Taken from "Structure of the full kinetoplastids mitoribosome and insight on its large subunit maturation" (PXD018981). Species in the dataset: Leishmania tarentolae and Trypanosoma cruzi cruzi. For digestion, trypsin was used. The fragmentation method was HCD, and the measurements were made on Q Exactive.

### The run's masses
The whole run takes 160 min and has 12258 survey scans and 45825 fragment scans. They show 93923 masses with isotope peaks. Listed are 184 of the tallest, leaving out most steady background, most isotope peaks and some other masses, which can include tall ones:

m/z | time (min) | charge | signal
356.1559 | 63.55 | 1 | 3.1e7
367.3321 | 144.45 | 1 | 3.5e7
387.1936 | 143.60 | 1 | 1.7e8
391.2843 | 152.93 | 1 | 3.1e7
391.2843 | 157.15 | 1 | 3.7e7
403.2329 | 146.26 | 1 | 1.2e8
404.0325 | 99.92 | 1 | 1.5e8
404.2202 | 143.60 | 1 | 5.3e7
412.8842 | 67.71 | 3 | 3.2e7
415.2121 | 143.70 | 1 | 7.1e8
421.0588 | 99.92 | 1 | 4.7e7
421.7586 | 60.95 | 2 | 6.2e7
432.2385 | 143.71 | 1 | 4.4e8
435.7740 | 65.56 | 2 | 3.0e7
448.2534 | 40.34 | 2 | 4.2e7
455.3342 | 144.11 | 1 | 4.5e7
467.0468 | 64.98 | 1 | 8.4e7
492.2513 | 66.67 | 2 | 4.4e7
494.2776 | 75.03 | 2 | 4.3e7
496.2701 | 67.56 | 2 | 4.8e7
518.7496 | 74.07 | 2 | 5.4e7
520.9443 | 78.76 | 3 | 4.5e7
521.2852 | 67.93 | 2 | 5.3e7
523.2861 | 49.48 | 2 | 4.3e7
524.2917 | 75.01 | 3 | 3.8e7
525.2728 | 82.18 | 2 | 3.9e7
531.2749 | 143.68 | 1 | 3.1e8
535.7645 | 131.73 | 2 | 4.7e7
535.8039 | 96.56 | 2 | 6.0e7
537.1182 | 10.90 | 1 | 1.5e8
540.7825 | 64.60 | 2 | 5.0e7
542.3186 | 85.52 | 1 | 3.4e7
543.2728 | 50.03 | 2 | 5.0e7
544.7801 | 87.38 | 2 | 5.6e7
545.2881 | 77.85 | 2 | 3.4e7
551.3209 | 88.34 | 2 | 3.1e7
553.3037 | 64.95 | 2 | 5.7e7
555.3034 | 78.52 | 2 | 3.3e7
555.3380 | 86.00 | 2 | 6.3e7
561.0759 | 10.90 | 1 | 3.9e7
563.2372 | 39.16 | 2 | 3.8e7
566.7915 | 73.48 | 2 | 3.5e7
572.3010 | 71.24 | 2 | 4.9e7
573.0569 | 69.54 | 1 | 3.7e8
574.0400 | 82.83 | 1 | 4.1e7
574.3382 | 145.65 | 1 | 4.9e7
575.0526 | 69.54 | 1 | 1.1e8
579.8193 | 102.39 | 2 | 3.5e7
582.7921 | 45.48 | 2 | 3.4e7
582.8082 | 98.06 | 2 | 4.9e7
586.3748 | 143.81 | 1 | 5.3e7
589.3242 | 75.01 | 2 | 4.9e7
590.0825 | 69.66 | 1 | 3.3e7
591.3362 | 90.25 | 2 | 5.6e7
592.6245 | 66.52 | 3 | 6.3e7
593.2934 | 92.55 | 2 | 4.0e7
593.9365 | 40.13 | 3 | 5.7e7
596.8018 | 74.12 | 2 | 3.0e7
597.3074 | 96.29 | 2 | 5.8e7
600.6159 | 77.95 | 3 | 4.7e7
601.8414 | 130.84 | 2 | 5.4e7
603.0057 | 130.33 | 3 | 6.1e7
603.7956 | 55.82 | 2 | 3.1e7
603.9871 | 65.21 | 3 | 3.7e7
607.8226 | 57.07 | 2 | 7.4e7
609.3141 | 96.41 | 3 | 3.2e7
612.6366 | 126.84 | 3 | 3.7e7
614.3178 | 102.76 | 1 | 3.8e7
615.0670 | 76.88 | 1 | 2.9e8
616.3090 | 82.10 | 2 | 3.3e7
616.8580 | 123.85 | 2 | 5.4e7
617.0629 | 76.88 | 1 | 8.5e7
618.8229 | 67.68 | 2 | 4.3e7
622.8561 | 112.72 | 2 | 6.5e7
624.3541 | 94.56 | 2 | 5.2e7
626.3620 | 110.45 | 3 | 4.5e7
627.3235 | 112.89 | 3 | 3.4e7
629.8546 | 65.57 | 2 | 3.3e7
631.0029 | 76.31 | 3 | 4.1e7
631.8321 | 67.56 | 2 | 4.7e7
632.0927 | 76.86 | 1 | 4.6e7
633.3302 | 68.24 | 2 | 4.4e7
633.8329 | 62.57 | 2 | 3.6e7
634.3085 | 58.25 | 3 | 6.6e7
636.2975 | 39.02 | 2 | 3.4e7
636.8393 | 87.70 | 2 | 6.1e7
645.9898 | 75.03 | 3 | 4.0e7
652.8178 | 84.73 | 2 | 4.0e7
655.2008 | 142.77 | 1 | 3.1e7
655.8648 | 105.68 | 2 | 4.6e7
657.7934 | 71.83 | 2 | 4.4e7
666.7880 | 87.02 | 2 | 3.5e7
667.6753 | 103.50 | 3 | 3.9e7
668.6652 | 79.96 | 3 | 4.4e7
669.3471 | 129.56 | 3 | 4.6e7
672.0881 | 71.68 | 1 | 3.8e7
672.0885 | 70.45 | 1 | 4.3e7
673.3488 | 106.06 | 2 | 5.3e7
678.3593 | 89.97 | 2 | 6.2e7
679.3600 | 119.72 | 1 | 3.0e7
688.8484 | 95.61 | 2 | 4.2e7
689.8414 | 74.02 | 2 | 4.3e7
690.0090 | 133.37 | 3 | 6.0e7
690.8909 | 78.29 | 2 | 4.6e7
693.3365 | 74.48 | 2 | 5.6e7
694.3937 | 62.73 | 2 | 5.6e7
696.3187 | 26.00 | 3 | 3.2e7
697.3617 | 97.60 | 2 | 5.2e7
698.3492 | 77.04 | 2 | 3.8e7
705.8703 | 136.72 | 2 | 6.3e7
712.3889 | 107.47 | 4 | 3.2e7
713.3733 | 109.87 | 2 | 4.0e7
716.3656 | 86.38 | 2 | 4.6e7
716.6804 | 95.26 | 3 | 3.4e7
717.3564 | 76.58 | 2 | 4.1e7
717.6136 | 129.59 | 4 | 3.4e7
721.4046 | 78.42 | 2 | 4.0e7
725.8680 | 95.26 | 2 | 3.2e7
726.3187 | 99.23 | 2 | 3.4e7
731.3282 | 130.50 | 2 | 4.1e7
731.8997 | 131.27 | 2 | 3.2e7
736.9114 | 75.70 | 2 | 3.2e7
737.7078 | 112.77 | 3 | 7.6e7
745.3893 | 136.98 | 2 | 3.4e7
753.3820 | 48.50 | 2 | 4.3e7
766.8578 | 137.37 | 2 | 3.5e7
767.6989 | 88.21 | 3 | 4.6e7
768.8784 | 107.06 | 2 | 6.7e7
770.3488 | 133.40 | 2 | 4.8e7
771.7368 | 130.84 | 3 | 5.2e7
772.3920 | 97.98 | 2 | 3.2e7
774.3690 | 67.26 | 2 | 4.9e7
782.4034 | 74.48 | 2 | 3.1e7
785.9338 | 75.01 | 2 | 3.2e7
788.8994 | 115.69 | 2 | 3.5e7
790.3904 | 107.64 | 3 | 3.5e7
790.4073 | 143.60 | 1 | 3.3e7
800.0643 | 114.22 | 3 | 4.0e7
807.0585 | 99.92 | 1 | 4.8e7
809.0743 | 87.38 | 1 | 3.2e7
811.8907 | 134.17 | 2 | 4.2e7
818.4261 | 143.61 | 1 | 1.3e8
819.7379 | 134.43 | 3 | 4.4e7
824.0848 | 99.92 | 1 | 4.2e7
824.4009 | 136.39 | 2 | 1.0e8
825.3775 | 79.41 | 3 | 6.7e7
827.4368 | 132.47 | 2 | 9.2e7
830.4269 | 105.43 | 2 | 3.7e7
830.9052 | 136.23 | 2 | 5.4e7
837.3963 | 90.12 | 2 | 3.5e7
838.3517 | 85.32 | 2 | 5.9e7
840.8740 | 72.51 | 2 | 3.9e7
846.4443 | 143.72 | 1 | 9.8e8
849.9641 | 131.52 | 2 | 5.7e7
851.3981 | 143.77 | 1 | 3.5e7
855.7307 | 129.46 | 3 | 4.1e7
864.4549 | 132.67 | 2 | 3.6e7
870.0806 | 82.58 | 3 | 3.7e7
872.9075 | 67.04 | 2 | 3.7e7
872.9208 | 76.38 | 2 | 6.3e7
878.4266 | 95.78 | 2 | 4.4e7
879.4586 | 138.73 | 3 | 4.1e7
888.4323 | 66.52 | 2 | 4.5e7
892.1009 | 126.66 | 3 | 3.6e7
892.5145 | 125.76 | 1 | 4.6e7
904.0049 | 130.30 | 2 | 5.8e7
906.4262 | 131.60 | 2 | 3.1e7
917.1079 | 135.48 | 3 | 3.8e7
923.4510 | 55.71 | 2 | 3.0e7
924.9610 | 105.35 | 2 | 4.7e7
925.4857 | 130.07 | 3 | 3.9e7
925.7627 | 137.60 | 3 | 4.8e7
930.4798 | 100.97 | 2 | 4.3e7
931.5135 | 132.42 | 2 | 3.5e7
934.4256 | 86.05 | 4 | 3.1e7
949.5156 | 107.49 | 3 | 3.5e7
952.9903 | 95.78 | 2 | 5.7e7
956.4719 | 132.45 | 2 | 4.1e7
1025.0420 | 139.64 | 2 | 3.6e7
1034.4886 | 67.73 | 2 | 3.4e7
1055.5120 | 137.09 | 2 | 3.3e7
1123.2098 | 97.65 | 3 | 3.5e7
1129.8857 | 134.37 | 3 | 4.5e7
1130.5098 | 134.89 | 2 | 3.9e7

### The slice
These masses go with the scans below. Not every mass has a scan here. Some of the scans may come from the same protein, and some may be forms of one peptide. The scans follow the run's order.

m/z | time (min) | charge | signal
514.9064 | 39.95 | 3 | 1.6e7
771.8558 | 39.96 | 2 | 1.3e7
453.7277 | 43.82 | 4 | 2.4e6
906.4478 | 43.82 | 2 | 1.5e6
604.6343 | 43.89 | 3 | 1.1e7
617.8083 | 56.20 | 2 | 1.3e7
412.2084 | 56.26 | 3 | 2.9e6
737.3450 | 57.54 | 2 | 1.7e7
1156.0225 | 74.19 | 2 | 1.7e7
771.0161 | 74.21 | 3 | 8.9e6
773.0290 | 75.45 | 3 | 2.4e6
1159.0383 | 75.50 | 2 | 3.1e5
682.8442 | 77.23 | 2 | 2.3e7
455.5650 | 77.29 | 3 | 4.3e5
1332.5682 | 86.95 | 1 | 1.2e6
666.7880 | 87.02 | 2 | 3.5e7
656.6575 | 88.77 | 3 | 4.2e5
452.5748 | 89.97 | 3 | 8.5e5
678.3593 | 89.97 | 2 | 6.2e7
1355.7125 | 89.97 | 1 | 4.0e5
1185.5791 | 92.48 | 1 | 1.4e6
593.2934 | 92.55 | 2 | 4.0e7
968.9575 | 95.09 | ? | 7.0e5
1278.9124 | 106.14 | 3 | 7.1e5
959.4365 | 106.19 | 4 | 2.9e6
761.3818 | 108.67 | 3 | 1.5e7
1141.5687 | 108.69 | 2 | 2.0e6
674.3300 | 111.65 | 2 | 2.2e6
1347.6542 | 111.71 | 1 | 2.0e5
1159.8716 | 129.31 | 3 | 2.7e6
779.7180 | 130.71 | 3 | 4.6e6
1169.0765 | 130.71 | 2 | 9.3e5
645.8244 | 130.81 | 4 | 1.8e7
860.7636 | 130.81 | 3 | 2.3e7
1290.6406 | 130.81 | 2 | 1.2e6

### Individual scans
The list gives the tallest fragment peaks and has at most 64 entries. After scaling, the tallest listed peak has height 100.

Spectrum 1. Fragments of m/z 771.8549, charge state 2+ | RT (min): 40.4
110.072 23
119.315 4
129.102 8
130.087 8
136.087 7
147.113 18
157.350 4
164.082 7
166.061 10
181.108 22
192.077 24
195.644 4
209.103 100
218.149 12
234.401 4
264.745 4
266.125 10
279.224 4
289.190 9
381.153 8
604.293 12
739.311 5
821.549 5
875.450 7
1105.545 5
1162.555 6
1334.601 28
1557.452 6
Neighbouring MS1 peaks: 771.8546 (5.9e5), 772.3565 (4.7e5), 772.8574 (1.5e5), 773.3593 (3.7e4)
Annotation:
110.072: imm. H
129.102: y1-H2O
130.087: y1-NH3
147.113: y1
181.108: a2
209.103: b2
218.149: y2
266.125: b3
289.190: y3
381.153: b4
604.293: y6
739.311: b8
875.450: y9
1105.545: y11
1162.555: y12
1334.601: y14
Ranking:
1. AHGDGTEASLGEEAAK, 0.99

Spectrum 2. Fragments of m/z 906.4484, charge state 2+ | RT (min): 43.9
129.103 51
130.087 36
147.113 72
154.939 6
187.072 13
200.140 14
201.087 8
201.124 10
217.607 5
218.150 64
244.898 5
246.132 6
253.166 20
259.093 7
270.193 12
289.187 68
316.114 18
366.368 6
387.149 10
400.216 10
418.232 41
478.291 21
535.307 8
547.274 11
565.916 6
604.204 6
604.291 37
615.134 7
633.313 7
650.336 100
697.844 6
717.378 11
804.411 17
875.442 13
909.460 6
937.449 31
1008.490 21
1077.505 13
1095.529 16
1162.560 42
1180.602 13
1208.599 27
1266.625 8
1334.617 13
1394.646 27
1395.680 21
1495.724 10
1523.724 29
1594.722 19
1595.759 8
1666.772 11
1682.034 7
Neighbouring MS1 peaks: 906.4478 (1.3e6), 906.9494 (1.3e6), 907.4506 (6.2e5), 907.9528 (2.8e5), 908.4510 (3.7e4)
Compared with scan 1, the neutral mass is about 269.19 Da heavier. Shared peaks include that scan's y1, y2, y3, y6, y9, y12 and y14. Moved by the same mass: scan 1's b2 to 478.291 (b4 here), b3 to 535.307 (b5 here), b4 to 650.336 (b6 here), b8 to 1008.490 (b10 here).
Annotation:
129.103: y1-H2O
130.087: y1-NH3
147.113: y1
187.072: GE internal
200.140: y2-H2O
201.087: EA internal
201.124: y2-NH3
218.150: y2
253.166: b2-NH3
259.093: EE internal
270.193: b2
289.187: y3
316.114: GEE internal
387.149: GEEA internal
400.216: y4-H2O
418.232: y4
478.291: b4
535.307: b5
547.274: y5
604.291: y6
633.313: b13(2+)
650.336: b6
697.844: b14(2+)
717.378: y7
804.411: y8
875.442: y9
909.460: a9
937.449: b9
1008.490: b10
1077.505: b11-H2O
1095.529: b11
1162.560: y12
1180.602: a12
1208.599: b12
1334.617: y14
1394.646: b14
1495.724: a15
1523.724: b15
1594.722: b16
Ranking:
1. LRAHGDGTEASLGEEAAK, 0.99

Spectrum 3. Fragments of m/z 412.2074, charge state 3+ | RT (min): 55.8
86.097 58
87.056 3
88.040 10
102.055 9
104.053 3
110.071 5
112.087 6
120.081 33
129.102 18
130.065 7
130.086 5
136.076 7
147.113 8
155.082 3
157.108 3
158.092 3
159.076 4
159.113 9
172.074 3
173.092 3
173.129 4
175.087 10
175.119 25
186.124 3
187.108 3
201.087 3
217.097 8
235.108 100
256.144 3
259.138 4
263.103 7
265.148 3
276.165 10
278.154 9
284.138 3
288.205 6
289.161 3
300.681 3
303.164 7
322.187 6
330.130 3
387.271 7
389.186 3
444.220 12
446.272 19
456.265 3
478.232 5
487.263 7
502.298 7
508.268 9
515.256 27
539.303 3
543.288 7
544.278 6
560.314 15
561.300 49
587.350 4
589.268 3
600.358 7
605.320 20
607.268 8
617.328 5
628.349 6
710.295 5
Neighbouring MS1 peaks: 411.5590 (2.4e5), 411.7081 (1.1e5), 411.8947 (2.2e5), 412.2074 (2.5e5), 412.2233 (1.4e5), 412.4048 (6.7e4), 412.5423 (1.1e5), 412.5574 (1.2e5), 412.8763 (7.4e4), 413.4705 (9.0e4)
Annotation:
86.097: imm. L/I
102.055: imm. E
104.053: imm. M
112.087: imm. R-NH3
129.102: y1-H2O
130.086: y1-NH3
147.113: y1
158.092: b3(2+)
278.154: y2
330.130: EAE internal
389.186: y3-H2O
444.220: b4
478.232: y4
487.263: a5
515.256: b5
589.268: y5-H2O
607.268: y5
Ranking:
1. SRAEAIEAEMK, 0.99
Looks chimeric with: RNKGTAPWFR [z=3] - y1 175.119, y2 322.187, b4 456.265, y3 508.268, y4 605.320, b6 628.349

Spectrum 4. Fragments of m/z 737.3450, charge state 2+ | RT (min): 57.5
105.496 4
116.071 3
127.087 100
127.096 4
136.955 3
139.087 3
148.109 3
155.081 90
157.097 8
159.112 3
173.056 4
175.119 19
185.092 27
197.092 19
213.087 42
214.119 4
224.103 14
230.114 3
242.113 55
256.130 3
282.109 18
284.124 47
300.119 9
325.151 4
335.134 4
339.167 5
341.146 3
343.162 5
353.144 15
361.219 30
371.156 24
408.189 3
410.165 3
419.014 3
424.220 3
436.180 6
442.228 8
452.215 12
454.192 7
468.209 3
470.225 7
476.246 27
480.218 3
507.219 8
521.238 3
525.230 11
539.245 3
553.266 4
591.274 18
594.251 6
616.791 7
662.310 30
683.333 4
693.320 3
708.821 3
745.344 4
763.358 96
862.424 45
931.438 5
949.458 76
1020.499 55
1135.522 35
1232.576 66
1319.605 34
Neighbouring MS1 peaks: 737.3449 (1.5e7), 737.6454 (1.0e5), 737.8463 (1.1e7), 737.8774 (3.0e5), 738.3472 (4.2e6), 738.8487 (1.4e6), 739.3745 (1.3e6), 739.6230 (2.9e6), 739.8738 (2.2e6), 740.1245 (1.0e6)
Annotation:
127.087: a2
155.081: b2
157.097: PS-CO internal
175.119: y1
185.092: PS internal
213.087: PD internal
214.119: a3
224.103: b3-H2O
242.113: b3
282.109: SPD-H2O internal
284.124: PDA internal
300.119: SPD internal
339.167: b4
361.219: y3
371.156: SPDA internal
436.180: b5-H2O
454.192: b5
468.209: PSPDA internal
470.225: PDASV internal
476.246: y4
507.219: b6-H2O
525.230: b6
591.274: y5
594.251: b7-H2O
616.791: y12(2+)
662.310: y6
693.320: b8-H2O
745.344: y7-H2O
763.358: y7
862.424: y8
949.458: y9
1020.499: y10
1135.522: y11
1232.576: y12
1319.605: y13
Ranking:
1. GPSPDASVTADDSVR, 0.99

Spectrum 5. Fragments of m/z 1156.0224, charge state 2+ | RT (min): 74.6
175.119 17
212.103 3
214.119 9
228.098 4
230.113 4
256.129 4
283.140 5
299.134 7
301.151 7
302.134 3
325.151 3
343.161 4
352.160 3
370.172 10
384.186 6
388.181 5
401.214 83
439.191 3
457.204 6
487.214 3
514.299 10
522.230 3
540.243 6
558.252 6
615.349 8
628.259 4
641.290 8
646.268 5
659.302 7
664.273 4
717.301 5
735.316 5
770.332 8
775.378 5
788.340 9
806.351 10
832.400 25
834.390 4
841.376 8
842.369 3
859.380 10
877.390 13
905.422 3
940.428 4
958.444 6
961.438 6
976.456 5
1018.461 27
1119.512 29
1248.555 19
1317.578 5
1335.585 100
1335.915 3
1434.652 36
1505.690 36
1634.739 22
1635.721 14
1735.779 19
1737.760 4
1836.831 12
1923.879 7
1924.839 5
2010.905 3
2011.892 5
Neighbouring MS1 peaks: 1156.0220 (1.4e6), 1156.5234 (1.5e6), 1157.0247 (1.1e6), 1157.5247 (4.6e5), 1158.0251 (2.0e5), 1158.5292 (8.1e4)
Annotation:
175.119: y1
212.103: AAS-H2O internal
214.119: b3
230.113: AAS internal
283.140: b4-H2O
301.151: b4
302.134: TEA internal
370.172: b5-H2O
384.186: y3-NH3
388.181: b5
401.214: y3
457.204: b6-H2O
514.299: y4
558.252: b7-H2O
615.349: y5
659.302: b8-H2O
775.378: y6
788.340: b9-H2O
806.351: b9
832.400: y7
859.380: b10-H2O
877.390: b10
958.444: b11-H2O
961.438: y8
976.456: b11
1018.461: y9
1119.512: y10
1248.555: y11
1317.578: y12-H2O
1335.585: y12
1434.652: y13
1505.690: y14
1634.739: y15
1735.779: y16
1836.831: y17
2010.905: y19
2011.892: y19 M+1
Ranking:
1. AAASSSTTEAVSETGEGC(+57.02)TLPER, 0.99

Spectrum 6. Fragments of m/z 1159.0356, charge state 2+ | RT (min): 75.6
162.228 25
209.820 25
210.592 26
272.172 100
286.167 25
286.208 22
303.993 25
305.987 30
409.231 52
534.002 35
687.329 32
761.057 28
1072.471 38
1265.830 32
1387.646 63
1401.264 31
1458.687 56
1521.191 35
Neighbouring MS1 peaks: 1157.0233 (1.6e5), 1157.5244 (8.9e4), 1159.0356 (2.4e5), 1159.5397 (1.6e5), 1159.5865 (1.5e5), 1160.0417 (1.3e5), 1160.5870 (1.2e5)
Annotation:
272.172: y2
409.231: y3
687.329: b7
1072.471: y10
1387.646: y13
1458.687: y14
Ranking:
1. TLSEANATAADISGSEM(+15.99)SGVHPR, 0.90

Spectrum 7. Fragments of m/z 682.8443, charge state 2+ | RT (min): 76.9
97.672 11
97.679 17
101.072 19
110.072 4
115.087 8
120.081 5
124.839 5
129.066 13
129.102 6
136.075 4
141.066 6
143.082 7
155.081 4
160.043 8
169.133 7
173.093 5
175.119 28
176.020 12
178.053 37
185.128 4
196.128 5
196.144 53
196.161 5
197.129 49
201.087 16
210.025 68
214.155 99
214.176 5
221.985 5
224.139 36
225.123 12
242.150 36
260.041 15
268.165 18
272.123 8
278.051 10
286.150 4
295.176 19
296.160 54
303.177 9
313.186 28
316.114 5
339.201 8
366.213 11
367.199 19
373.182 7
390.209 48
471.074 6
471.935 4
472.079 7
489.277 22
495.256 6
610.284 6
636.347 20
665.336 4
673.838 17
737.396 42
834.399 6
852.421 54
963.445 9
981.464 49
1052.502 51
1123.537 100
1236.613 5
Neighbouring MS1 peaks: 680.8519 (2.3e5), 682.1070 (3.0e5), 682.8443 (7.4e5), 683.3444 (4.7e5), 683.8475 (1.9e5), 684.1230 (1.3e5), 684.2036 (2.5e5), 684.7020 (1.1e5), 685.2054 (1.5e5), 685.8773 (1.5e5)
Annotation:
101.072: a1
115.087: AA-CO internal
120.081: imm. F
143.082: AA internal
173.093: AE-CO internal
175.119: y1
185.128: LA internal
201.087: AE internal
214.155: a2
224.139: b2-H2O
225.123: b2-NH3
242.150: b2
272.123: AAE internal
286.150: y2-NH3
295.176: b3-H2O
296.160: b3-NH3
303.177: y2
313.186: b3
316.114: AED internal
366.213: b4-H2O
367.199: b4-NH3
373.182: y3-NH3
390.209: y3
489.277: y4
495.256: b5-H2O
610.284: b6-H2O
636.347: y5
673.838: precursor-H2O(2+)
737.396: y6
852.421: y7
963.445: y8-H2O
981.464: y8
1052.502: y9
1123.537: y10
1236.613: y11
Ranking:
1. QLAAEDTFVSQR, 0.99

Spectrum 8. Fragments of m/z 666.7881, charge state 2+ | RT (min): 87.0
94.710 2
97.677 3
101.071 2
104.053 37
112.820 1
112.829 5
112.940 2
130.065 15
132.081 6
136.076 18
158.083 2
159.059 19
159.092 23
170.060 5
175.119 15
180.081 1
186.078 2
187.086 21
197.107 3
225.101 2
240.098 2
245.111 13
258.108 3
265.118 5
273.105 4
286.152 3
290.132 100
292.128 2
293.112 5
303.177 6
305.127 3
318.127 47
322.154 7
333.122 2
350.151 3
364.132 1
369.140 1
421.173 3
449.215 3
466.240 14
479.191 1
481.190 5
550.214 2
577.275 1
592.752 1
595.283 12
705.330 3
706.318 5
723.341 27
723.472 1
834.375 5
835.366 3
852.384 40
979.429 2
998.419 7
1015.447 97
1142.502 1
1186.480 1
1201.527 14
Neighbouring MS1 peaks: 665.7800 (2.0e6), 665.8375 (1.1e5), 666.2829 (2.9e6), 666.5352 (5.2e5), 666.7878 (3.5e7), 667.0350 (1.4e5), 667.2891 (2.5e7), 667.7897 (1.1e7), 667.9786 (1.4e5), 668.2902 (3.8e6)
Annotation:
101.071: imm. Q
104.053: imm. M
136.076: imm. Y
159.092: imm. W
175.119: y1
240.098: EQ-H2O internal
258.108: EQ internal
265.118: YE-CO internal
286.152: y2-NH3
290.132: a2
292.128: YQ internal
293.112: YE internal
303.177: y2
318.127: b2
322.154: WY-CO internal
350.151: WY internal
421.173: YEQ internal
449.215: y3-NH3
466.240: y3
479.191: WYE internal
481.190: b3
550.214: YEQE internal
577.275: y4-H2O
592.752: y8-NH3(2+)
595.283: y4
705.330: y5-H2O
706.318: y5-NH3
723.341: y5
834.375: y6-H2O
852.384: y6
998.419: y7-NH3
1015.447: y7
1201.527: y8
Ranking:
1. MWYEQEYQR, 0.99

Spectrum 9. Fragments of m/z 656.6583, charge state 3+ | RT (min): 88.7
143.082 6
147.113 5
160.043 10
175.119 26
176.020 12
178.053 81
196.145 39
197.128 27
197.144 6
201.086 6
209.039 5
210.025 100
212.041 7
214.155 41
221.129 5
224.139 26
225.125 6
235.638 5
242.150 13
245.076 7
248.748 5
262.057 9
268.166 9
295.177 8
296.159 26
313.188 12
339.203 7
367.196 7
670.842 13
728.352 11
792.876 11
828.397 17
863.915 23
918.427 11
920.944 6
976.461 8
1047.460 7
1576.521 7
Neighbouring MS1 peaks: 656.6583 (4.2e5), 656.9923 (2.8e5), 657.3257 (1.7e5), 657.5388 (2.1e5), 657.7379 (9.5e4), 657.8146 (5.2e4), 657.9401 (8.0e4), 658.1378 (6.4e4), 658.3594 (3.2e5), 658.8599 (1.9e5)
Against scan 7, this peptide measures about 603.28 Da heavier. The peaks in common include scan 7's b2, b3 and y1.
Annotation:
175.119: y1
214.155: a2
224.139: b2-H2O
225.125: b2-NH3
242.150: b2
295.177: b3-H2O
296.159: b3-NH3
313.188: b3
367.196: b4-NH3
670.842: y11(2+)
728.352: y12(2+)
792.876: y13(2+)
828.397: y14(2+)
863.915: y15(2+)
976.461: y8-NH3
Ranking:
1. QLAAEDTFVSQRGFNER, 0.90

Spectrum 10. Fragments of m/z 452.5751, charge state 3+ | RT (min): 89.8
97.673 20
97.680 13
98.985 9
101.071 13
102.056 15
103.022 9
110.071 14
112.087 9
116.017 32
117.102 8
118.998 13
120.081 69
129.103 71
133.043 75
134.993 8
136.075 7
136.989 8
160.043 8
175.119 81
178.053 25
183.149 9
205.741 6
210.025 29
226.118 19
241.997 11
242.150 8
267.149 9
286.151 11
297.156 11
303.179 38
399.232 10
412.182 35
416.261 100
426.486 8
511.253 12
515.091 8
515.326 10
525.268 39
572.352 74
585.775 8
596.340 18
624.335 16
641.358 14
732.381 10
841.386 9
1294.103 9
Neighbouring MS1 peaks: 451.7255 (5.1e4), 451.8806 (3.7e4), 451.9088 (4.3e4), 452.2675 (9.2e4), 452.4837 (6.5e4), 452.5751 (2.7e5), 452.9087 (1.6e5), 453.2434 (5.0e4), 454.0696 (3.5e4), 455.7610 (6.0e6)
Annotation:
101.071: imm. Q
112.087: imm. R-NH3
133.043: imm. C(cam)
175.119: y1
183.149: a2
286.151: y2-NH3
297.156: PQA internal
303.179: y2
399.232: y3-NH3
412.182: PQAD internal
416.261: y3
511.253: PQADV internal
515.326: y4
525.268: b5
572.352: y5
596.340: a6
624.335: b6
732.381: y6
841.386: b8
Ranking:
1. LPQADVC(+57.02)GVLQR, 0.99

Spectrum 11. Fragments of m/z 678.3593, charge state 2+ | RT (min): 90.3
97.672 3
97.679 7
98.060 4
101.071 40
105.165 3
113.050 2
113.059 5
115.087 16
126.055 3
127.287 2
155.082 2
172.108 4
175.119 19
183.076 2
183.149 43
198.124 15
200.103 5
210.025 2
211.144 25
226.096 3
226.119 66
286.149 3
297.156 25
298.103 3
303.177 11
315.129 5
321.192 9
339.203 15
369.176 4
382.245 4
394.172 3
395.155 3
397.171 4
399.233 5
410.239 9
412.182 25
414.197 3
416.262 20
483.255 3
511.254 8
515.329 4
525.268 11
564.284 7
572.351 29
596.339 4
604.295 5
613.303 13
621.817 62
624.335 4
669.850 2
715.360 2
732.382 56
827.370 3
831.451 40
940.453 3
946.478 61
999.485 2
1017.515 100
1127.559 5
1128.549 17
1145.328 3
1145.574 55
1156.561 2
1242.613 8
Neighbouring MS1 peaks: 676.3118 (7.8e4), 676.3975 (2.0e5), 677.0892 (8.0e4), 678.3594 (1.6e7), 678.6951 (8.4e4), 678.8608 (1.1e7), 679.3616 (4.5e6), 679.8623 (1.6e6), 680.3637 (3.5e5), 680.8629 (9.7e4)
Same neutral mass as scan 10, at another charge. Shared peaks include scan 10's b5, b6, y1, y2, y3, y4, y5 and y6.
Annotation:
101.071: imm. Q
172.108: QA-CO internal
175.119: y1
183.149: a2
198.124: PQ-CO internal
200.103: QA internal
211.144: b2
226.119: PQ internal
286.149: y2-NH3
297.156: PQA internal
303.177: y2
315.129: QAD internal
321.192: b3-H2O
339.203: b3
382.245: a4
399.233: y3-NH3
410.239: b4
412.182: PQAD internal
414.197: QADV internal
416.262: y3
511.254: PQADV internal
515.329: y4
525.268: b5
564.284: y10-H2O(2+)
572.351: y5
596.339: a6
613.303: y11-NH3(2+)
621.817: y11(2+)
624.335: b6
669.850: precursor-NH3(2+)
715.360: y6-NH3
732.382: y6
831.451: y7
940.453: b9
946.478: y8
1017.515: y9
1127.559: y10-H2O
1128.549: y10-NH3
1145.574: y10
Ranking:
1. LPQADVC(+57.02)GVLQR, 0.99

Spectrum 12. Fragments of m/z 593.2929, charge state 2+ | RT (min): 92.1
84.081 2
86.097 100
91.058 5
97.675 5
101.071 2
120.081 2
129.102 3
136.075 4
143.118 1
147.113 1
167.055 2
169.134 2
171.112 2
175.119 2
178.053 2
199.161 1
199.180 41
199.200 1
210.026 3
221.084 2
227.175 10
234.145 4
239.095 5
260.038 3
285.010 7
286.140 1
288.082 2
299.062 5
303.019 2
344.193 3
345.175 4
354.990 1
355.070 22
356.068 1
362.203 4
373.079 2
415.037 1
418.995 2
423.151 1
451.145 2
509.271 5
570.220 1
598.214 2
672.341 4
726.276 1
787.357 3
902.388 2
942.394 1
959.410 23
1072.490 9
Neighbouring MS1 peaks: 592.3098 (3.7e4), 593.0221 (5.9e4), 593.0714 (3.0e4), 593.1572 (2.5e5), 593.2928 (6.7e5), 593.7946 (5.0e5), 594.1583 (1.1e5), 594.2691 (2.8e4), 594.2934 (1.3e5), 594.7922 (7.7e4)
Annotation:
84.081: imm. K-NH3
86.097: imm. L/I
101.071: imm. Q
120.081: imm. F
129.102: y1-H2O
136.075: imm. Y
143.118: LG-CO internal
147.113: y1
171.112: LG internal
199.180: a2
227.175: b2
234.145: y2
286.140: LGD internal
288.082: GDD internal
344.193: y3-H2O
345.175: y3-NH3
362.203: y3
451.145: GDDY internal
509.271: y4
672.341: y5
787.357: y6
902.388: y7
959.410: y8
1072.490: y9
Ranking:
1. ILGDDYFQSK, 0.99

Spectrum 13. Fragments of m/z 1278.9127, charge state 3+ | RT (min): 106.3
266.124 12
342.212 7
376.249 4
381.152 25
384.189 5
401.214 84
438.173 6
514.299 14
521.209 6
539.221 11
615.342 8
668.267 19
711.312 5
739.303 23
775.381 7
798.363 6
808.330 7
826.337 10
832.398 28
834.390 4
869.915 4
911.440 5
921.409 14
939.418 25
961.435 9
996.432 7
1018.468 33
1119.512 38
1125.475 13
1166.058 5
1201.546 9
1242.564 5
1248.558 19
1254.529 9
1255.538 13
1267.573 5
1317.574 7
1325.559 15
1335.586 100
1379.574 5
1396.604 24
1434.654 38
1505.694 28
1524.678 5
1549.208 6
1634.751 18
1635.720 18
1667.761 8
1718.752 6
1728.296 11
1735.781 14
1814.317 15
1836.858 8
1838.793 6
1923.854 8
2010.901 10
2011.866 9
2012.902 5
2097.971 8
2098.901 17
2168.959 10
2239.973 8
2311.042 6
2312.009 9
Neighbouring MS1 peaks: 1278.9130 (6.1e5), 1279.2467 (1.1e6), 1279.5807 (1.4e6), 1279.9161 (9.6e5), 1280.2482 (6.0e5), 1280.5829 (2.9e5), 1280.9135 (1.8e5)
Against scan 5, this peptide measures about 1523.69 Da heavier. The peaks in common include that scan's y11, y12, y13, y14, y15, y16, y17 and y19.
Annotation:
266.124: b3
342.212: AAKA internal
381.152: b4
384.189: y3-NH3
401.214: y3
438.173: b5
514.299: y4
521.209: b6-H2O
539.221: b6
615.342: y5
668.267: b7
711.312: a8
739.303: b8
775.381: y6
798.363: b17(2+)
808.330: b9-H2O
826.337: b9
832.398: y7
921.409: b10-H2O
939.418: b10
961.435: y8
996.432: b11
1018.468: y9
1119.512: y10
1125.475: b12
1248.558: y11
1254.529: b13
1255.538: b13 M+1
1317.574: y12-H2O
1325.559: b14
1335.586: y12
1396.604: b15
1434.654: y13
1505.694: y14
1524.678: b16
1634.751: y15
1718.752: y16-NH3
1735.781: y16
1836.858: y17
1923.854: y18
2010.901: y19
2168.959: y21
2239.973: y22
2311.042: y23
2312.009: b25-H2O
Ranking:
1. AHGDGTEASLGEEAAKAAASSSTTEAVSETGEGC(+57.02)TLPER, 0.99

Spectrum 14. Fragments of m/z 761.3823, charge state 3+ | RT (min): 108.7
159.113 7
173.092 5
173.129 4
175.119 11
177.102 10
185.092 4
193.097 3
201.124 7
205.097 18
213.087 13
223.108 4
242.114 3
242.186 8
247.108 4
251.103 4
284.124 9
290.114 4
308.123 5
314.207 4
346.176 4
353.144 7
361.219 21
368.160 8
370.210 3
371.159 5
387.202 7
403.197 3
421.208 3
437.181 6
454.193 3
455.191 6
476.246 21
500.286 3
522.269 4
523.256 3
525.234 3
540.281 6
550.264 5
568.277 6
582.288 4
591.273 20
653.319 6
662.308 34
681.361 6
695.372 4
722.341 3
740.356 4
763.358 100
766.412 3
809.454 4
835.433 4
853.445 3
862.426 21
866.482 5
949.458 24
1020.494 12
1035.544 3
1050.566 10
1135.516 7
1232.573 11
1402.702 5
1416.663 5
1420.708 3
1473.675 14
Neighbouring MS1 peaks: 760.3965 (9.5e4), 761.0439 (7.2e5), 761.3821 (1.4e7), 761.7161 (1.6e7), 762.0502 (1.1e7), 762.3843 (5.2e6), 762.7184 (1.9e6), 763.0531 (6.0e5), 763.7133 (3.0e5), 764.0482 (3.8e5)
Compared with scan 4, the neutral mass is about 808.45 Da heavier. Shared peaks include that scan's y5, y6, y7, y8, y9, y10, y11 and y12. Moved by the same mass: that scan's b3 to 1050.566 (b10 here).
Annotation:
173.092: TA internal
173.129: SL-CO internal
175.119: y1
177.102: a2
185.092: PS internal
201.124: SL internal
205.097: b2
213.087: PD internal
223.108: YS-CO internal
242.114: GPS internal
242.186: LK internal
251.103: YS internal
284.124: PDA internal
290.114: GYS-H2O internal
308.123: GYS internal
314.207: SLL internal
361.219: y3
368.160: b3
370.210: KGPS internal
371.159: SPDA internal
421.208: GYSL internal
437.181: b4-H2O
455.191: b4
476.246: y4
540.281: a5
550.264: b5-H2O
568.277: b5
591.273: y5
662.308: y6
681.361: b6
763.358: y7
809.454: b7
862.426: y8
866.482: b8
949.458: y9
1020.494: y10
1050.566: b10
1135.516: y11
1232.573: y12
1402.702: b14-H2O
1416.663: y14
1420.708: b14
1473.675: y15
Ranking:
1. FGYSLLKGPSPDASVTADDSVR, 0.99

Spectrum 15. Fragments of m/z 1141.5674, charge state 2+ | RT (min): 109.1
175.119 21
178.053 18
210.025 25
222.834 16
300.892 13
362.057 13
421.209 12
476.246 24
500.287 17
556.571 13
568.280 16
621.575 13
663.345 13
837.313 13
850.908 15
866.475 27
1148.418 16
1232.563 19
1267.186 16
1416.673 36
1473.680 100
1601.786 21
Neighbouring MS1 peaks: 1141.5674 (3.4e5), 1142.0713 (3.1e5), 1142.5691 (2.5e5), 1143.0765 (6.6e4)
Same neutral mass as scan 14, in a different charge state and at about the same time. The peaks in common include that scan's b5, b8, y1, y4, y12, y14 and y15.
Annotation:
175.119: y1
421.209: GYSL internal
476.246: y4
568.280: b5
663.345: b6-H2O
866.475: b8
1232.563: y12
1416.673: y14
1473.680: y15
1601.786: y16
Ranking:
1. FGYSLLKGPSPDASVTADDSVR, 0.90

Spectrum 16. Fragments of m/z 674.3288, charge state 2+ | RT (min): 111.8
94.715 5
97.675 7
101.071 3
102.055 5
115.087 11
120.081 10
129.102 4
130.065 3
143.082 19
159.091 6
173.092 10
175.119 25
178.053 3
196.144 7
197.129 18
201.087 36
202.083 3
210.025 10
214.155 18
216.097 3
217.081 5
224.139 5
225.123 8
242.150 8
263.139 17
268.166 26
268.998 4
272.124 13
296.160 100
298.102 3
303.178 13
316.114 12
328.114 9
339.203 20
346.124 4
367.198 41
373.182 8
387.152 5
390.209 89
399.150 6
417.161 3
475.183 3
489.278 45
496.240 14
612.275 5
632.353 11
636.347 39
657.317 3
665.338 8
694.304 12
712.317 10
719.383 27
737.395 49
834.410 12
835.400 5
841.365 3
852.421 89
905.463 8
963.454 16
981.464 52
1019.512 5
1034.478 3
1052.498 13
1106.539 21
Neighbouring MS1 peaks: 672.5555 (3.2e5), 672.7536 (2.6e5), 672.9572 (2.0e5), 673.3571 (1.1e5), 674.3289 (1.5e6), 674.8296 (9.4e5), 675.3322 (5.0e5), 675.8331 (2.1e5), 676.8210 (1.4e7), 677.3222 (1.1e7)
Compared with scan 7, the neutral mass is about 17.03 Da lighter. Shared peaks include that scan's y2, y3, y4, y5, y6, y7, y8 and y9. Shifted by that mass: that scan's b2 to 225.123, b3 to 296.160.
Annotation:
101.071: imm. Q
102.055: imm. E
115.087: AA-CO internal
120.081: imm. F
143.082: AA internal
173.092: AE-CO internal
175.119: y1
197.129: a2
201.087: AE internal
216.097: SQ internal
217.081: DT internal
225.123: b2
268.166: a3
272.124: AAE internal
296.160: b3
298.102: AED-H2O internal
303.178: y2
316.114: AED internal
328.114: EDT-H2O internal
339.203: a4
346.124: EDT internal
367.198: b4
373.182: y3-NH3
387.152: AAED internal
390.209: y3
417.161: AEDT internal
489.278: y4
496.240: b5
636.347: y5
694.304: b7-H2O
712.317: b7
719.383: y6-H2O
737.395: y6
834.410: y7-H2O
835.400: y7-NH3
841.365: b8-H2O
852.421: y7
963.454: y8-H2O
981.464: y8
1052.498: y9
Ranking:
1. (-17.03)-QLAAEDTFVSQR, 0.99

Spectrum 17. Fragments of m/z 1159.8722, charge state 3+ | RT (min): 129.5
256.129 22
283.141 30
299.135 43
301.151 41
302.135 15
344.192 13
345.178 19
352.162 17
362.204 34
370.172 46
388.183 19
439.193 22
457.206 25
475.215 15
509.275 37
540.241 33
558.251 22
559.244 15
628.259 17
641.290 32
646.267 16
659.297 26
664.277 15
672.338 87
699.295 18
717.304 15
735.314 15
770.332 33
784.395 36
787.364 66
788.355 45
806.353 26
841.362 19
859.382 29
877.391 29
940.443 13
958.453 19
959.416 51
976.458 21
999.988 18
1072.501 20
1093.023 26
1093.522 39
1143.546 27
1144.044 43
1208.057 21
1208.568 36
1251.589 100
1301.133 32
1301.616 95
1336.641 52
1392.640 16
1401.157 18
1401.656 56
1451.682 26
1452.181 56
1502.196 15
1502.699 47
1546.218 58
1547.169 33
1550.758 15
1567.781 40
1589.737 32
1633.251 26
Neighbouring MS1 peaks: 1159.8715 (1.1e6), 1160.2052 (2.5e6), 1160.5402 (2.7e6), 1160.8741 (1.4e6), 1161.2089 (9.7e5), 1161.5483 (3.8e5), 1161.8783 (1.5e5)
Relative to scan 5, this peptide measures about 1166.56 Da heavier. The peaks in common include that scan's b4, b5, b9, b10 and b11. Moved by the same mass: scan 5's y3 to 1567.781 (y13 here).
Annotation:
283.141: b4-H2O
301.151: b4
302.135: TEA internal
344.192: y3-H2O
345.178: y3-NH3
362.204: y3
370.172: b5-H2O
388.183: b5
457.206: b6-H2O
475.215: b6
509.275: y4
558.251: b7-H2O
659.297: b8-H2O
672.338: y5
770.332: y6-NH3
784.395: y13(2+)
787.364: y6
788.355: b9-H2O
806.353: b9
859.382: b10-H2O
877.391: b10
958.453: b11-H2O
959.416: y8
976.458: b11
999.988: y17(2+)
1072.501: y9
1093.023: y19(2+)
1093.522: y19(2+) M+1
1143.546: y20(2+)
1144.044: y20(2+) M+1
1208.057: y21(2+)
1208.568: y21(2+) M+1
1251.589: y22(2+)
1301.133: y23(2+)
1336.641: y24(2+)
1392.640: y25-NH3(2+)
1401.157: y25(2+)
1401.656: y25(2+) M+1
1451.682: y26(2+)
1452.181: y26(2+) M+1
1502.196: y27(2+)
1502.699: y27(2+) M+1
1550.758: y13-NH3
1567.781: y13
Ranking:
1. AAASSSTTEAVSETGEGC(+57.02)TLPERILGDDYFQSK, 0.99

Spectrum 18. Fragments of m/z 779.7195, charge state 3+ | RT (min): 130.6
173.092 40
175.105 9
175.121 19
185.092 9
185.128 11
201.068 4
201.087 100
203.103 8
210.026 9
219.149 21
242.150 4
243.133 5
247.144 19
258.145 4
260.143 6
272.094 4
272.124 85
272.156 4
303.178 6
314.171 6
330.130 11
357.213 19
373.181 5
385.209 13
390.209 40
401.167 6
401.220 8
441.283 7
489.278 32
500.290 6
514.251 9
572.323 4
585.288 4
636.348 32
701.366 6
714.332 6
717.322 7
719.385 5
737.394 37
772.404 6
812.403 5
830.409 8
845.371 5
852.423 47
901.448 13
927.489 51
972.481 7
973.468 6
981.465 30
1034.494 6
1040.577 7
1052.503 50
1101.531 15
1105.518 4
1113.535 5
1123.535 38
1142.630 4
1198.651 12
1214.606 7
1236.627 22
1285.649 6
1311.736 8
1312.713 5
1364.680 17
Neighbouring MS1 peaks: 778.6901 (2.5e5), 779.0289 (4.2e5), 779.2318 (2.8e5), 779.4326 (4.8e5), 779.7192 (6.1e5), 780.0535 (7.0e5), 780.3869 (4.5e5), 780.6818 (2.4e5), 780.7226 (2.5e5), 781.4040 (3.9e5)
Compared with scan 7, the neutral mass is about 972.46 Da heavier. Recurring here: that scan's y4, y5, y6, y7, y8, y9, y10 and y11. Shifted by that mass: that scan's b2 to 1214.606 (b11 here), b3 to 1285.649 (b12 here).
Annotation:
173.092: a2
175.121: y1
185.128: AI internal
201.087: b2
219.149: FV-CO internal
242.150: QL internal
243.133: IE internal
247.144: FV internal
260.143: MK internal
272.124: b3
303.178: y2
314.171: EAI internal
330.130: EAE internal
357.213: a4
373.181: y3-NH3
385.209: b4
390.209: y3
441.283: KQLA internal
489.278: y4
514.251: b5
585.288: b6
636.348: y5
714.332: b7
719.385: y6-H2O
737.394: y6
845.371: b8
852.423: y7
973.468: b9
981.465: y8
1034.494: y9-H2O
1052.503: y9
1101.531: b10
1105.518: y10-H2O
1123.535: y10
1214.606: b11
1236.627: y11
1285.649: b12
1364.680: y12
Ranking:
1. AEAIEAEMKQLAAEDTFVSQR, 0.99

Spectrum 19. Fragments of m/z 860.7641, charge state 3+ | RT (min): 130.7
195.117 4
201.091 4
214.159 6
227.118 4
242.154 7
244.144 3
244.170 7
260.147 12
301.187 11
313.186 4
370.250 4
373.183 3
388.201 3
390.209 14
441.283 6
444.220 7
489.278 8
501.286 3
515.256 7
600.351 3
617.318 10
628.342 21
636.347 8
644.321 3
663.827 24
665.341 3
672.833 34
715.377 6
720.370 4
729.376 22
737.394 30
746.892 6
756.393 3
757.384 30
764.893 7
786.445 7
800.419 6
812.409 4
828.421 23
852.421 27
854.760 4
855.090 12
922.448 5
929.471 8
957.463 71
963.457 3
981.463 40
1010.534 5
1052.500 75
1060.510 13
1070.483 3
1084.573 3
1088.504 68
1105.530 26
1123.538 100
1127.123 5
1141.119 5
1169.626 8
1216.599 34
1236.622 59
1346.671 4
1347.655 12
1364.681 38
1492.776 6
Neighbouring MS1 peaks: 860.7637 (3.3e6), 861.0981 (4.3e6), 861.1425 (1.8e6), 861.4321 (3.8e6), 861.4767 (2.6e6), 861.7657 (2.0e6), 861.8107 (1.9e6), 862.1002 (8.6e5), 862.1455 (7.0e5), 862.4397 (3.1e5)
Compared with scan 18, this peptide measures about 243.13 Da heavier. The peaks in common include scan 18's y5, y6, y7, y8, y9, y10, y11 and y12. Shifted by that mass: scan 18's b2 to 444.220 (b4 here), b3 to 515.256 (b5 here), b4 to 628.342 (b6 here), b5 to 757.384 (b7 here), b6 to 828.421 (b8 here).
Annotation:
244.144: b2
313.186: QLA internal
373.183: y3-NH3
388.201: MKQ internal
390.209: y3
441.283: KQLA internal
444.220: b4
489.278: y4
501.286: MKQL internal
515.256: b5
600.351: a6
628.342: b6
636.347: y5
663.827: b12-H2O(2+)
672.833: b12(2+)
720.370: y6-NH3
729.376: b13(2+)
737.394: y6
746.892: y13(2+)
757.384: b7
764.893: b14(2+)
800.419: b15(2+)
812.409: y14(2+)
828.421: b8
852.421: y7
854.760: precursor-H2O(3+)
855.090: precursor-NH3(3+)
922.448: b17(2+)
929.471: a9
957.463: b9
963.457: y8-H2O
981.463: y8
1052.500: y9
1060.510: a10
1088.504: b10
1105.530: y10-H2O
1123.538: y10
1216.599: b11
1236.622: y11
1346.671: y12-H2O
1347.655: y12-NH3
1364.681: y12
1492.776: y13
Ranking:
1. SRAEAIEAEMKQLAAEDTFVSQR, 0.99

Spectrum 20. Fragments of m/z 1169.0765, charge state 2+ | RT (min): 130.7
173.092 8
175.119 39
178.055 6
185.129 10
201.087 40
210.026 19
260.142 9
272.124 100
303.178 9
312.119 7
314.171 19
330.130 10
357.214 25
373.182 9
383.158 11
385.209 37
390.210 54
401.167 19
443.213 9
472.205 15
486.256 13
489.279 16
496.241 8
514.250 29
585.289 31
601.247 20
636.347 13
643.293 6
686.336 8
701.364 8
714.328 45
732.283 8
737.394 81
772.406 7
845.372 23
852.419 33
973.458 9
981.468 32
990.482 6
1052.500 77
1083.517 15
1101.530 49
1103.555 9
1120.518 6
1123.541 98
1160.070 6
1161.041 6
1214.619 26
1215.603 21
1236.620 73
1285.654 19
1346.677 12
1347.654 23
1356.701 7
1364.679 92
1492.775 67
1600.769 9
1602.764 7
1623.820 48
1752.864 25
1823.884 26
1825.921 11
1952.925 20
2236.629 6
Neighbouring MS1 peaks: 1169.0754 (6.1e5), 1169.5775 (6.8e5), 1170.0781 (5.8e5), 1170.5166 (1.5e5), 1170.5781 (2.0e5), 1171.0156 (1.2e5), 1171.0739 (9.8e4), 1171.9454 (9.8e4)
Same neutral mass as scan 18, in a different charge state and at about the same time. The peaks in common include scan 18's y5, y6, y7, y8, y9, y10, y11 and y12.
Annotation:
173.092: a2
175.119: y1
185.129: AI internal
201.087: b2
260.142: MK internal
272.124: b3
303.178: y2
312.119: EAE-H2O internal
314.171: EAI internal
330.130: EAE internal
357.214: a4
373.182: y3-NH3
385.209: b4
390.210: y3
443.213: EAIE internal
486.256: a5
489.279: y4
496.241: b5-H2O
514.250: b5
585.289: b6
636.347: y5
686.336: a7
714.328: b7
737.394: y6
845.372: b8
852.419: y7
973.458: b9
981.468: y8
1052.500: y9
1083.517: b10-H2O
1101.530: b10
1123.541: y10
1160.070: precursor-H2O(2+)
1214.619: b11
1236.620: y11
1285.654: b12
1346.677: y12-H2O
1347.654: y12-NH3
1356.701: b13
1364.679: y12
1492.775: y13
1600.769: b15
1623.820: y14
1752.864: y15
1823.884: y16
1952.925: y17
Ranking:
1. AEAIEAEMKQLAAEDTFVSQR, 0.99

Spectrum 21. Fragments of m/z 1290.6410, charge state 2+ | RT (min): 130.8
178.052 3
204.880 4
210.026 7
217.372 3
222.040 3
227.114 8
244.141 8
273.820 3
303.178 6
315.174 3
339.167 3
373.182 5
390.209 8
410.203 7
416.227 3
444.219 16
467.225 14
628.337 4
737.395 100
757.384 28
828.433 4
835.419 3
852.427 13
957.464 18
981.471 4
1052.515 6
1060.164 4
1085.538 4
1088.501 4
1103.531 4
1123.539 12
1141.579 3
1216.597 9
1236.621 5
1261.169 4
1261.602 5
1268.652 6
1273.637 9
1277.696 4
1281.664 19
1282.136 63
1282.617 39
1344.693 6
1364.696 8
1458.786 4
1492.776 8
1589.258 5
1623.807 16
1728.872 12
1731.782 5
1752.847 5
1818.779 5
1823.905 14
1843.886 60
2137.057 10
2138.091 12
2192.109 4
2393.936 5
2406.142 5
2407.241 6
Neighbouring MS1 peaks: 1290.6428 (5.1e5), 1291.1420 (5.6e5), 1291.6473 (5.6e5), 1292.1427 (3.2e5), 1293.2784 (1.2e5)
Same neutral mass as scan 19, at another charge and at about the same time. The peaks in common include scan 19's y6, y7, y8, y9, y10, y11, y12 and y13.
Annotation:
227.114: b2-NH3
244.141: b2
303.178: y2
315.174: b3
373.182: y3-NH3
390.209: y3
416.227: a4
444.219: b4
628.337: b6
737.395: y6
757.384: b7
828.433: b8
852.427: y7
957.464: b9
981.471: y8
1052.515: y9
1088.501: b10
1123.539: y10
1216.597: b11
1236.621: y11
1282.136: precursor-NH3(2+)
1364.696: y12
1492.776: y13
1623.807: y14
1728.872: b16
1752.847: y15
1823.905: y16
1843.886: b17
2137.057: y19
2406.142: b22
Ranking:
1. SRAEAIEAEMKQLAAEDTFVSQR, 0.99

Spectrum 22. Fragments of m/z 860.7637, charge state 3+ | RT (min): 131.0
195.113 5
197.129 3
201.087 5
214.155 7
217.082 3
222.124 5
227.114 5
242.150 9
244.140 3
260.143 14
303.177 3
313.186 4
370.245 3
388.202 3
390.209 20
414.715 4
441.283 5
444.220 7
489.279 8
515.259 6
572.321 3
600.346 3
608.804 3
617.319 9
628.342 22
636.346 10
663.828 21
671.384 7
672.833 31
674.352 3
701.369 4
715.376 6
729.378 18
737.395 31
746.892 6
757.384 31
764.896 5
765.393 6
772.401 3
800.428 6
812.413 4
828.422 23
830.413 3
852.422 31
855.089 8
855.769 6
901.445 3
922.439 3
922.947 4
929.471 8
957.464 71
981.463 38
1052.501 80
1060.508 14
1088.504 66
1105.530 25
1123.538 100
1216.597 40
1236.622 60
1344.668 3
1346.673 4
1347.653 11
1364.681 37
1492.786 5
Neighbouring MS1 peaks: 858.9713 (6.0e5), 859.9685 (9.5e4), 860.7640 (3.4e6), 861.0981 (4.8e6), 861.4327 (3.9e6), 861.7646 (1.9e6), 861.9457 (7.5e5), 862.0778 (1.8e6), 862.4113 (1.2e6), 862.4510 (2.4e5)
The same precursor as scan 19 and at about the same time. Shared peaks include scan 19's y8, y9, y10, y11, y12, y13, y13(2+) and y14(2+).
Annotation:
201.087: AE internal
214.155: QL-CO internal
217.082: DT internal
227.114: b2-NH3
242.150: QL internal
244.140: b2
260.143: MK internal
303.177: y2
313.186: QLA internal
370.245: KQL internal
388.202: MKQ internal
390.209: y3
414.715: b8(2+)
441.283: KQLA internal
444.220: b4
489.279: y4
515.259: b5
600.346: a6
608.804: b11(2+)
628.342: b6
636.346: y5
663.828: b12-H2O(2+)
672.833: b12(2+)
729.378: b13(2+)
737.395: y6
746.892: y13(2+)
757.384: b7
764.896: b14(2+)
765.393: b14(2+) M+1
800.428: a8
812.413: y14(2+)
828.422: b8
852.422: y7
855.089: precursor-NH3(3+)
922.439: b17(2+)
922.947: b17(2+) M+1
929.471: a9
957.464: b9
981.463: y8
1052.501: y9
1060.508: a10
1088.504: b10
1105.530: y10-H2O
1123.538: y10
1216.597: b11
1236.622: y11
1344.668: b12
1346.673: y12-H2O
1347.653: y12-NH3
1364.681: y12
1492.786: y13
Ranking:
1. SRAEAIEAEMKQLAAEDTFVSQR, 0.99

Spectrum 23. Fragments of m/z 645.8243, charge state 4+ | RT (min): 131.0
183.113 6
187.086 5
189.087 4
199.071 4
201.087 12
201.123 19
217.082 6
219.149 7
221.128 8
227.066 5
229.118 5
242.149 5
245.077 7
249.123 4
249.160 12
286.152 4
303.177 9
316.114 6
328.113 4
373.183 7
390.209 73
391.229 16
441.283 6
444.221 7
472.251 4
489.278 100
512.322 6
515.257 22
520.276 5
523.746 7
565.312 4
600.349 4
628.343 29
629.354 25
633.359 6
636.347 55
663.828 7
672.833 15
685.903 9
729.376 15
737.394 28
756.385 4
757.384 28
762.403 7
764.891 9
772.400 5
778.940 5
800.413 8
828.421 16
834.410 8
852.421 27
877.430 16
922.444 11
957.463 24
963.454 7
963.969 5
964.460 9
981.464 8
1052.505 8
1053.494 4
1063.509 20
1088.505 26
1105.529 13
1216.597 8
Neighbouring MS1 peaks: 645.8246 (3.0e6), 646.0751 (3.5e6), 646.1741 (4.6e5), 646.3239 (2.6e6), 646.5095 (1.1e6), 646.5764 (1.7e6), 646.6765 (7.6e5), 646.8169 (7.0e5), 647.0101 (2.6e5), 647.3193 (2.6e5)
Same neutral mass as scan 21, at another charge and at about the same time. The peaks in common include that scan's b10, b11, y2, y3, y6, y7, y8 and y9.
Annotation:
189.087: DT-CO internal
199.071: DT-H2O internal
201.087: AE internal
217.082: DT internal
221.128: TF-CO internal
227.066: ED-H2O internal
242.149: QL internal
245.077: ED internal
249.123: TF internal
286.152: y2-NH3
303.177: y2
316.114: AED internal
373.183: y3-NH3
390.209: y3
441.283: KQLA internal
444.221: b4
472.251: y4-NH3
489.278: y4
515.257: b5
600.349: a6
628.343: b6
636.347: y5
663.828: b12-H2O(2+)
672.833: b12(2+)
729.376: b13(2+)
737.394: y6
756.385: b14-NH3(2+)
757.384: b7
764.891: b14(2+)
800.413: b15(2+)
828.421: b8
834.410: y7-H2O
852.421: y7
922.444: b17(2+)
957.463: b9
963.454: y8-H2O
963.969: b18-H2O(2+)
964.460: b18-NH3(2+)
981.464: y8
1052.505: y9
1088.505: b10
1105.529: y10-H2O
1216.597: b11
Ranking:
1. SRAEAIEAEMKQLAAEDTFVSQR, 0.99

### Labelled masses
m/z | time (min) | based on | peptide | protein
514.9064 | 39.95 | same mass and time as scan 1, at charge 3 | AHGDGTEASLGEEAAK | Uncharacterized protein (A0A640K7X8)
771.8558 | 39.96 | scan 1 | AHGDGTEASLGEEAAK | Uncharacterized protein (A0A640K7X8)
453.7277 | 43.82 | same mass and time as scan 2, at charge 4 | LRAHGDGTEASLGEEAAK | Uncharacterized protein (A0A640K7X8)
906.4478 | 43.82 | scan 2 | LRAHGDGTEASLGEEAAK | Uncharacterized protein (A0A640K7X8)
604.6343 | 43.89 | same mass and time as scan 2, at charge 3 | LRAHGDGTEASLGEEAAK | Uncharacterized protein (A0A640K7X8)
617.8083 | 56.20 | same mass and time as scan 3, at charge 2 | SRAEAIEAEMK | Uncharacterized protein (A0A640K7X8)
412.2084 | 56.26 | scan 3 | SRAEAIEAEMK | Uncharacterized protein (A0A640K7X8)
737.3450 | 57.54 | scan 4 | GPSPDASVTADDSVR | Uncharacterized protein (A0A640K7X8)
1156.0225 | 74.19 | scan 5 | AAASSSTTEAVSETGEGC(+57.02)TLPER | Uncharacterized protein (A0A640K7X8)
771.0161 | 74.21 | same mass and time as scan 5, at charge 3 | AAASSSTTEAVSETGEGC(+57.02)TLPER | Uncharacterized protein (A0A640K7X8)
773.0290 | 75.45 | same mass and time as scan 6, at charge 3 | TLSEANATAADISGSEM(+15.99)SGVHPR | Uncharacterized protein (A0A640K7X8)
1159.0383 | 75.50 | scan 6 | TLSEANATAADISGSEM(+15.99)SGVHPR | Uncharacterized protein (A0A640K7X8)
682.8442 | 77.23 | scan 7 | QLAAEDTFVSQR | Uncharacterized protein (A0A640K7X8)
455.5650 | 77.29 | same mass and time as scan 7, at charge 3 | QLAAEDTFVSQR | Uncharacterized protein (A0A640K7X8)
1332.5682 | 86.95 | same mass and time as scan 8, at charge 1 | MWYEQEYQR | Uncharacterized protein (A0A640K7X8)
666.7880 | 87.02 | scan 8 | MWYEQEYQR | Uncharacterized protein (A0A640K7X8)
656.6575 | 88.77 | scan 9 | QLAAEDTFVSQRGFNER | Uncharacterized protein (A0A640K7X8)
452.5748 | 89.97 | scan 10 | LPQADVC(+57.02)GVLQR | Uncharacterized protein (A0A640K7X8)
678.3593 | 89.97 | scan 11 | LPQADVC(+57.02)GVLQR | Uncharacterized protein (A0A640K7X8)
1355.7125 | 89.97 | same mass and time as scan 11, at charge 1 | LPQADVC(+57.02)GVLQR | Uncharacterized protein (A0A640K7X8)
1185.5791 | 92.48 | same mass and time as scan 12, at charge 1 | ILGDDYFQSK | Uncharacterized protein (A0A640K7X8)
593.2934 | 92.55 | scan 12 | ILGDDYFQSK | Uncharacterized protein (A0A640K7X8)
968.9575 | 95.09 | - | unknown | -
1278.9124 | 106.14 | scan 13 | AHGDGTEASLGEEAAKAAASSSTTEAVSETGEGC(+57.02)TLPER | Uncharacterized protein (A0A640K7X8)
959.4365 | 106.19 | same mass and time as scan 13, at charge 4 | AHGDGTEASLGEEAAKAAASSSTTEAVSETGEGC(+57.02)TLPER | Uncharacterized protein (A0A640K7X8)
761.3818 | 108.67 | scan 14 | FGYSLLKGPSPDASVTADDSVR | Uncharacterized protein (A0A640K7X8)
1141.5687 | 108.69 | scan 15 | FGYSLLKGPSPDASVTADDSVR | Uncharacterized protein (A0A640K7X8)
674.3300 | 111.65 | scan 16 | (-17.03)-QLAAEDTFVSQR | Uncharacterized protein (A0A640K7X8)
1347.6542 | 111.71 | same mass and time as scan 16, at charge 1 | (-17.03)-QLAAEDTFVSQR | Uncharacterized protein (A0A640K7X8)
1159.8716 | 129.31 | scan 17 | AAASSSTTEAVSETGEGC(+57.02)TLPERILGDDYFQSK | Uncharacterized protein (A0A640K7X8)
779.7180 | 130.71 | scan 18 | AEAIEAEMKQLAAEDTFVSQR | Uncharacterized protein (A0A640K7X8)
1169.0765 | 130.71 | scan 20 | AEAIEAEMKQLAAEDTFVSQR | Uncharacterized protein (A0A640K7X8)
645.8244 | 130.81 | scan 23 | SRAEAIEAEMKQLAAEDTFVSQR | Uncharacterized protein (A0A640K7X8)
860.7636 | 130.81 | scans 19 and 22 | SRAEAIEAEMKQLAAEDTFVSQR | Uncharacterized protein (A0A640K7X8)
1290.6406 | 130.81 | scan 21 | SRAEAIEAEMKQLAAEDTFVSQR | Uncharacterized protein (A0A640K7X8)

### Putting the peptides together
- Scans 1, 2, 3, 4, 5, 6, 7, 8, 9, 10, 11, 12, 13, 14, 15, 16, 17, 18, 19, 20, 21, 22 and 23: 16 peptides of Uncharacterized protein (LtaPh_0503500, A0A640K7X8). These scans cover residues 79-223 of its 375 residues.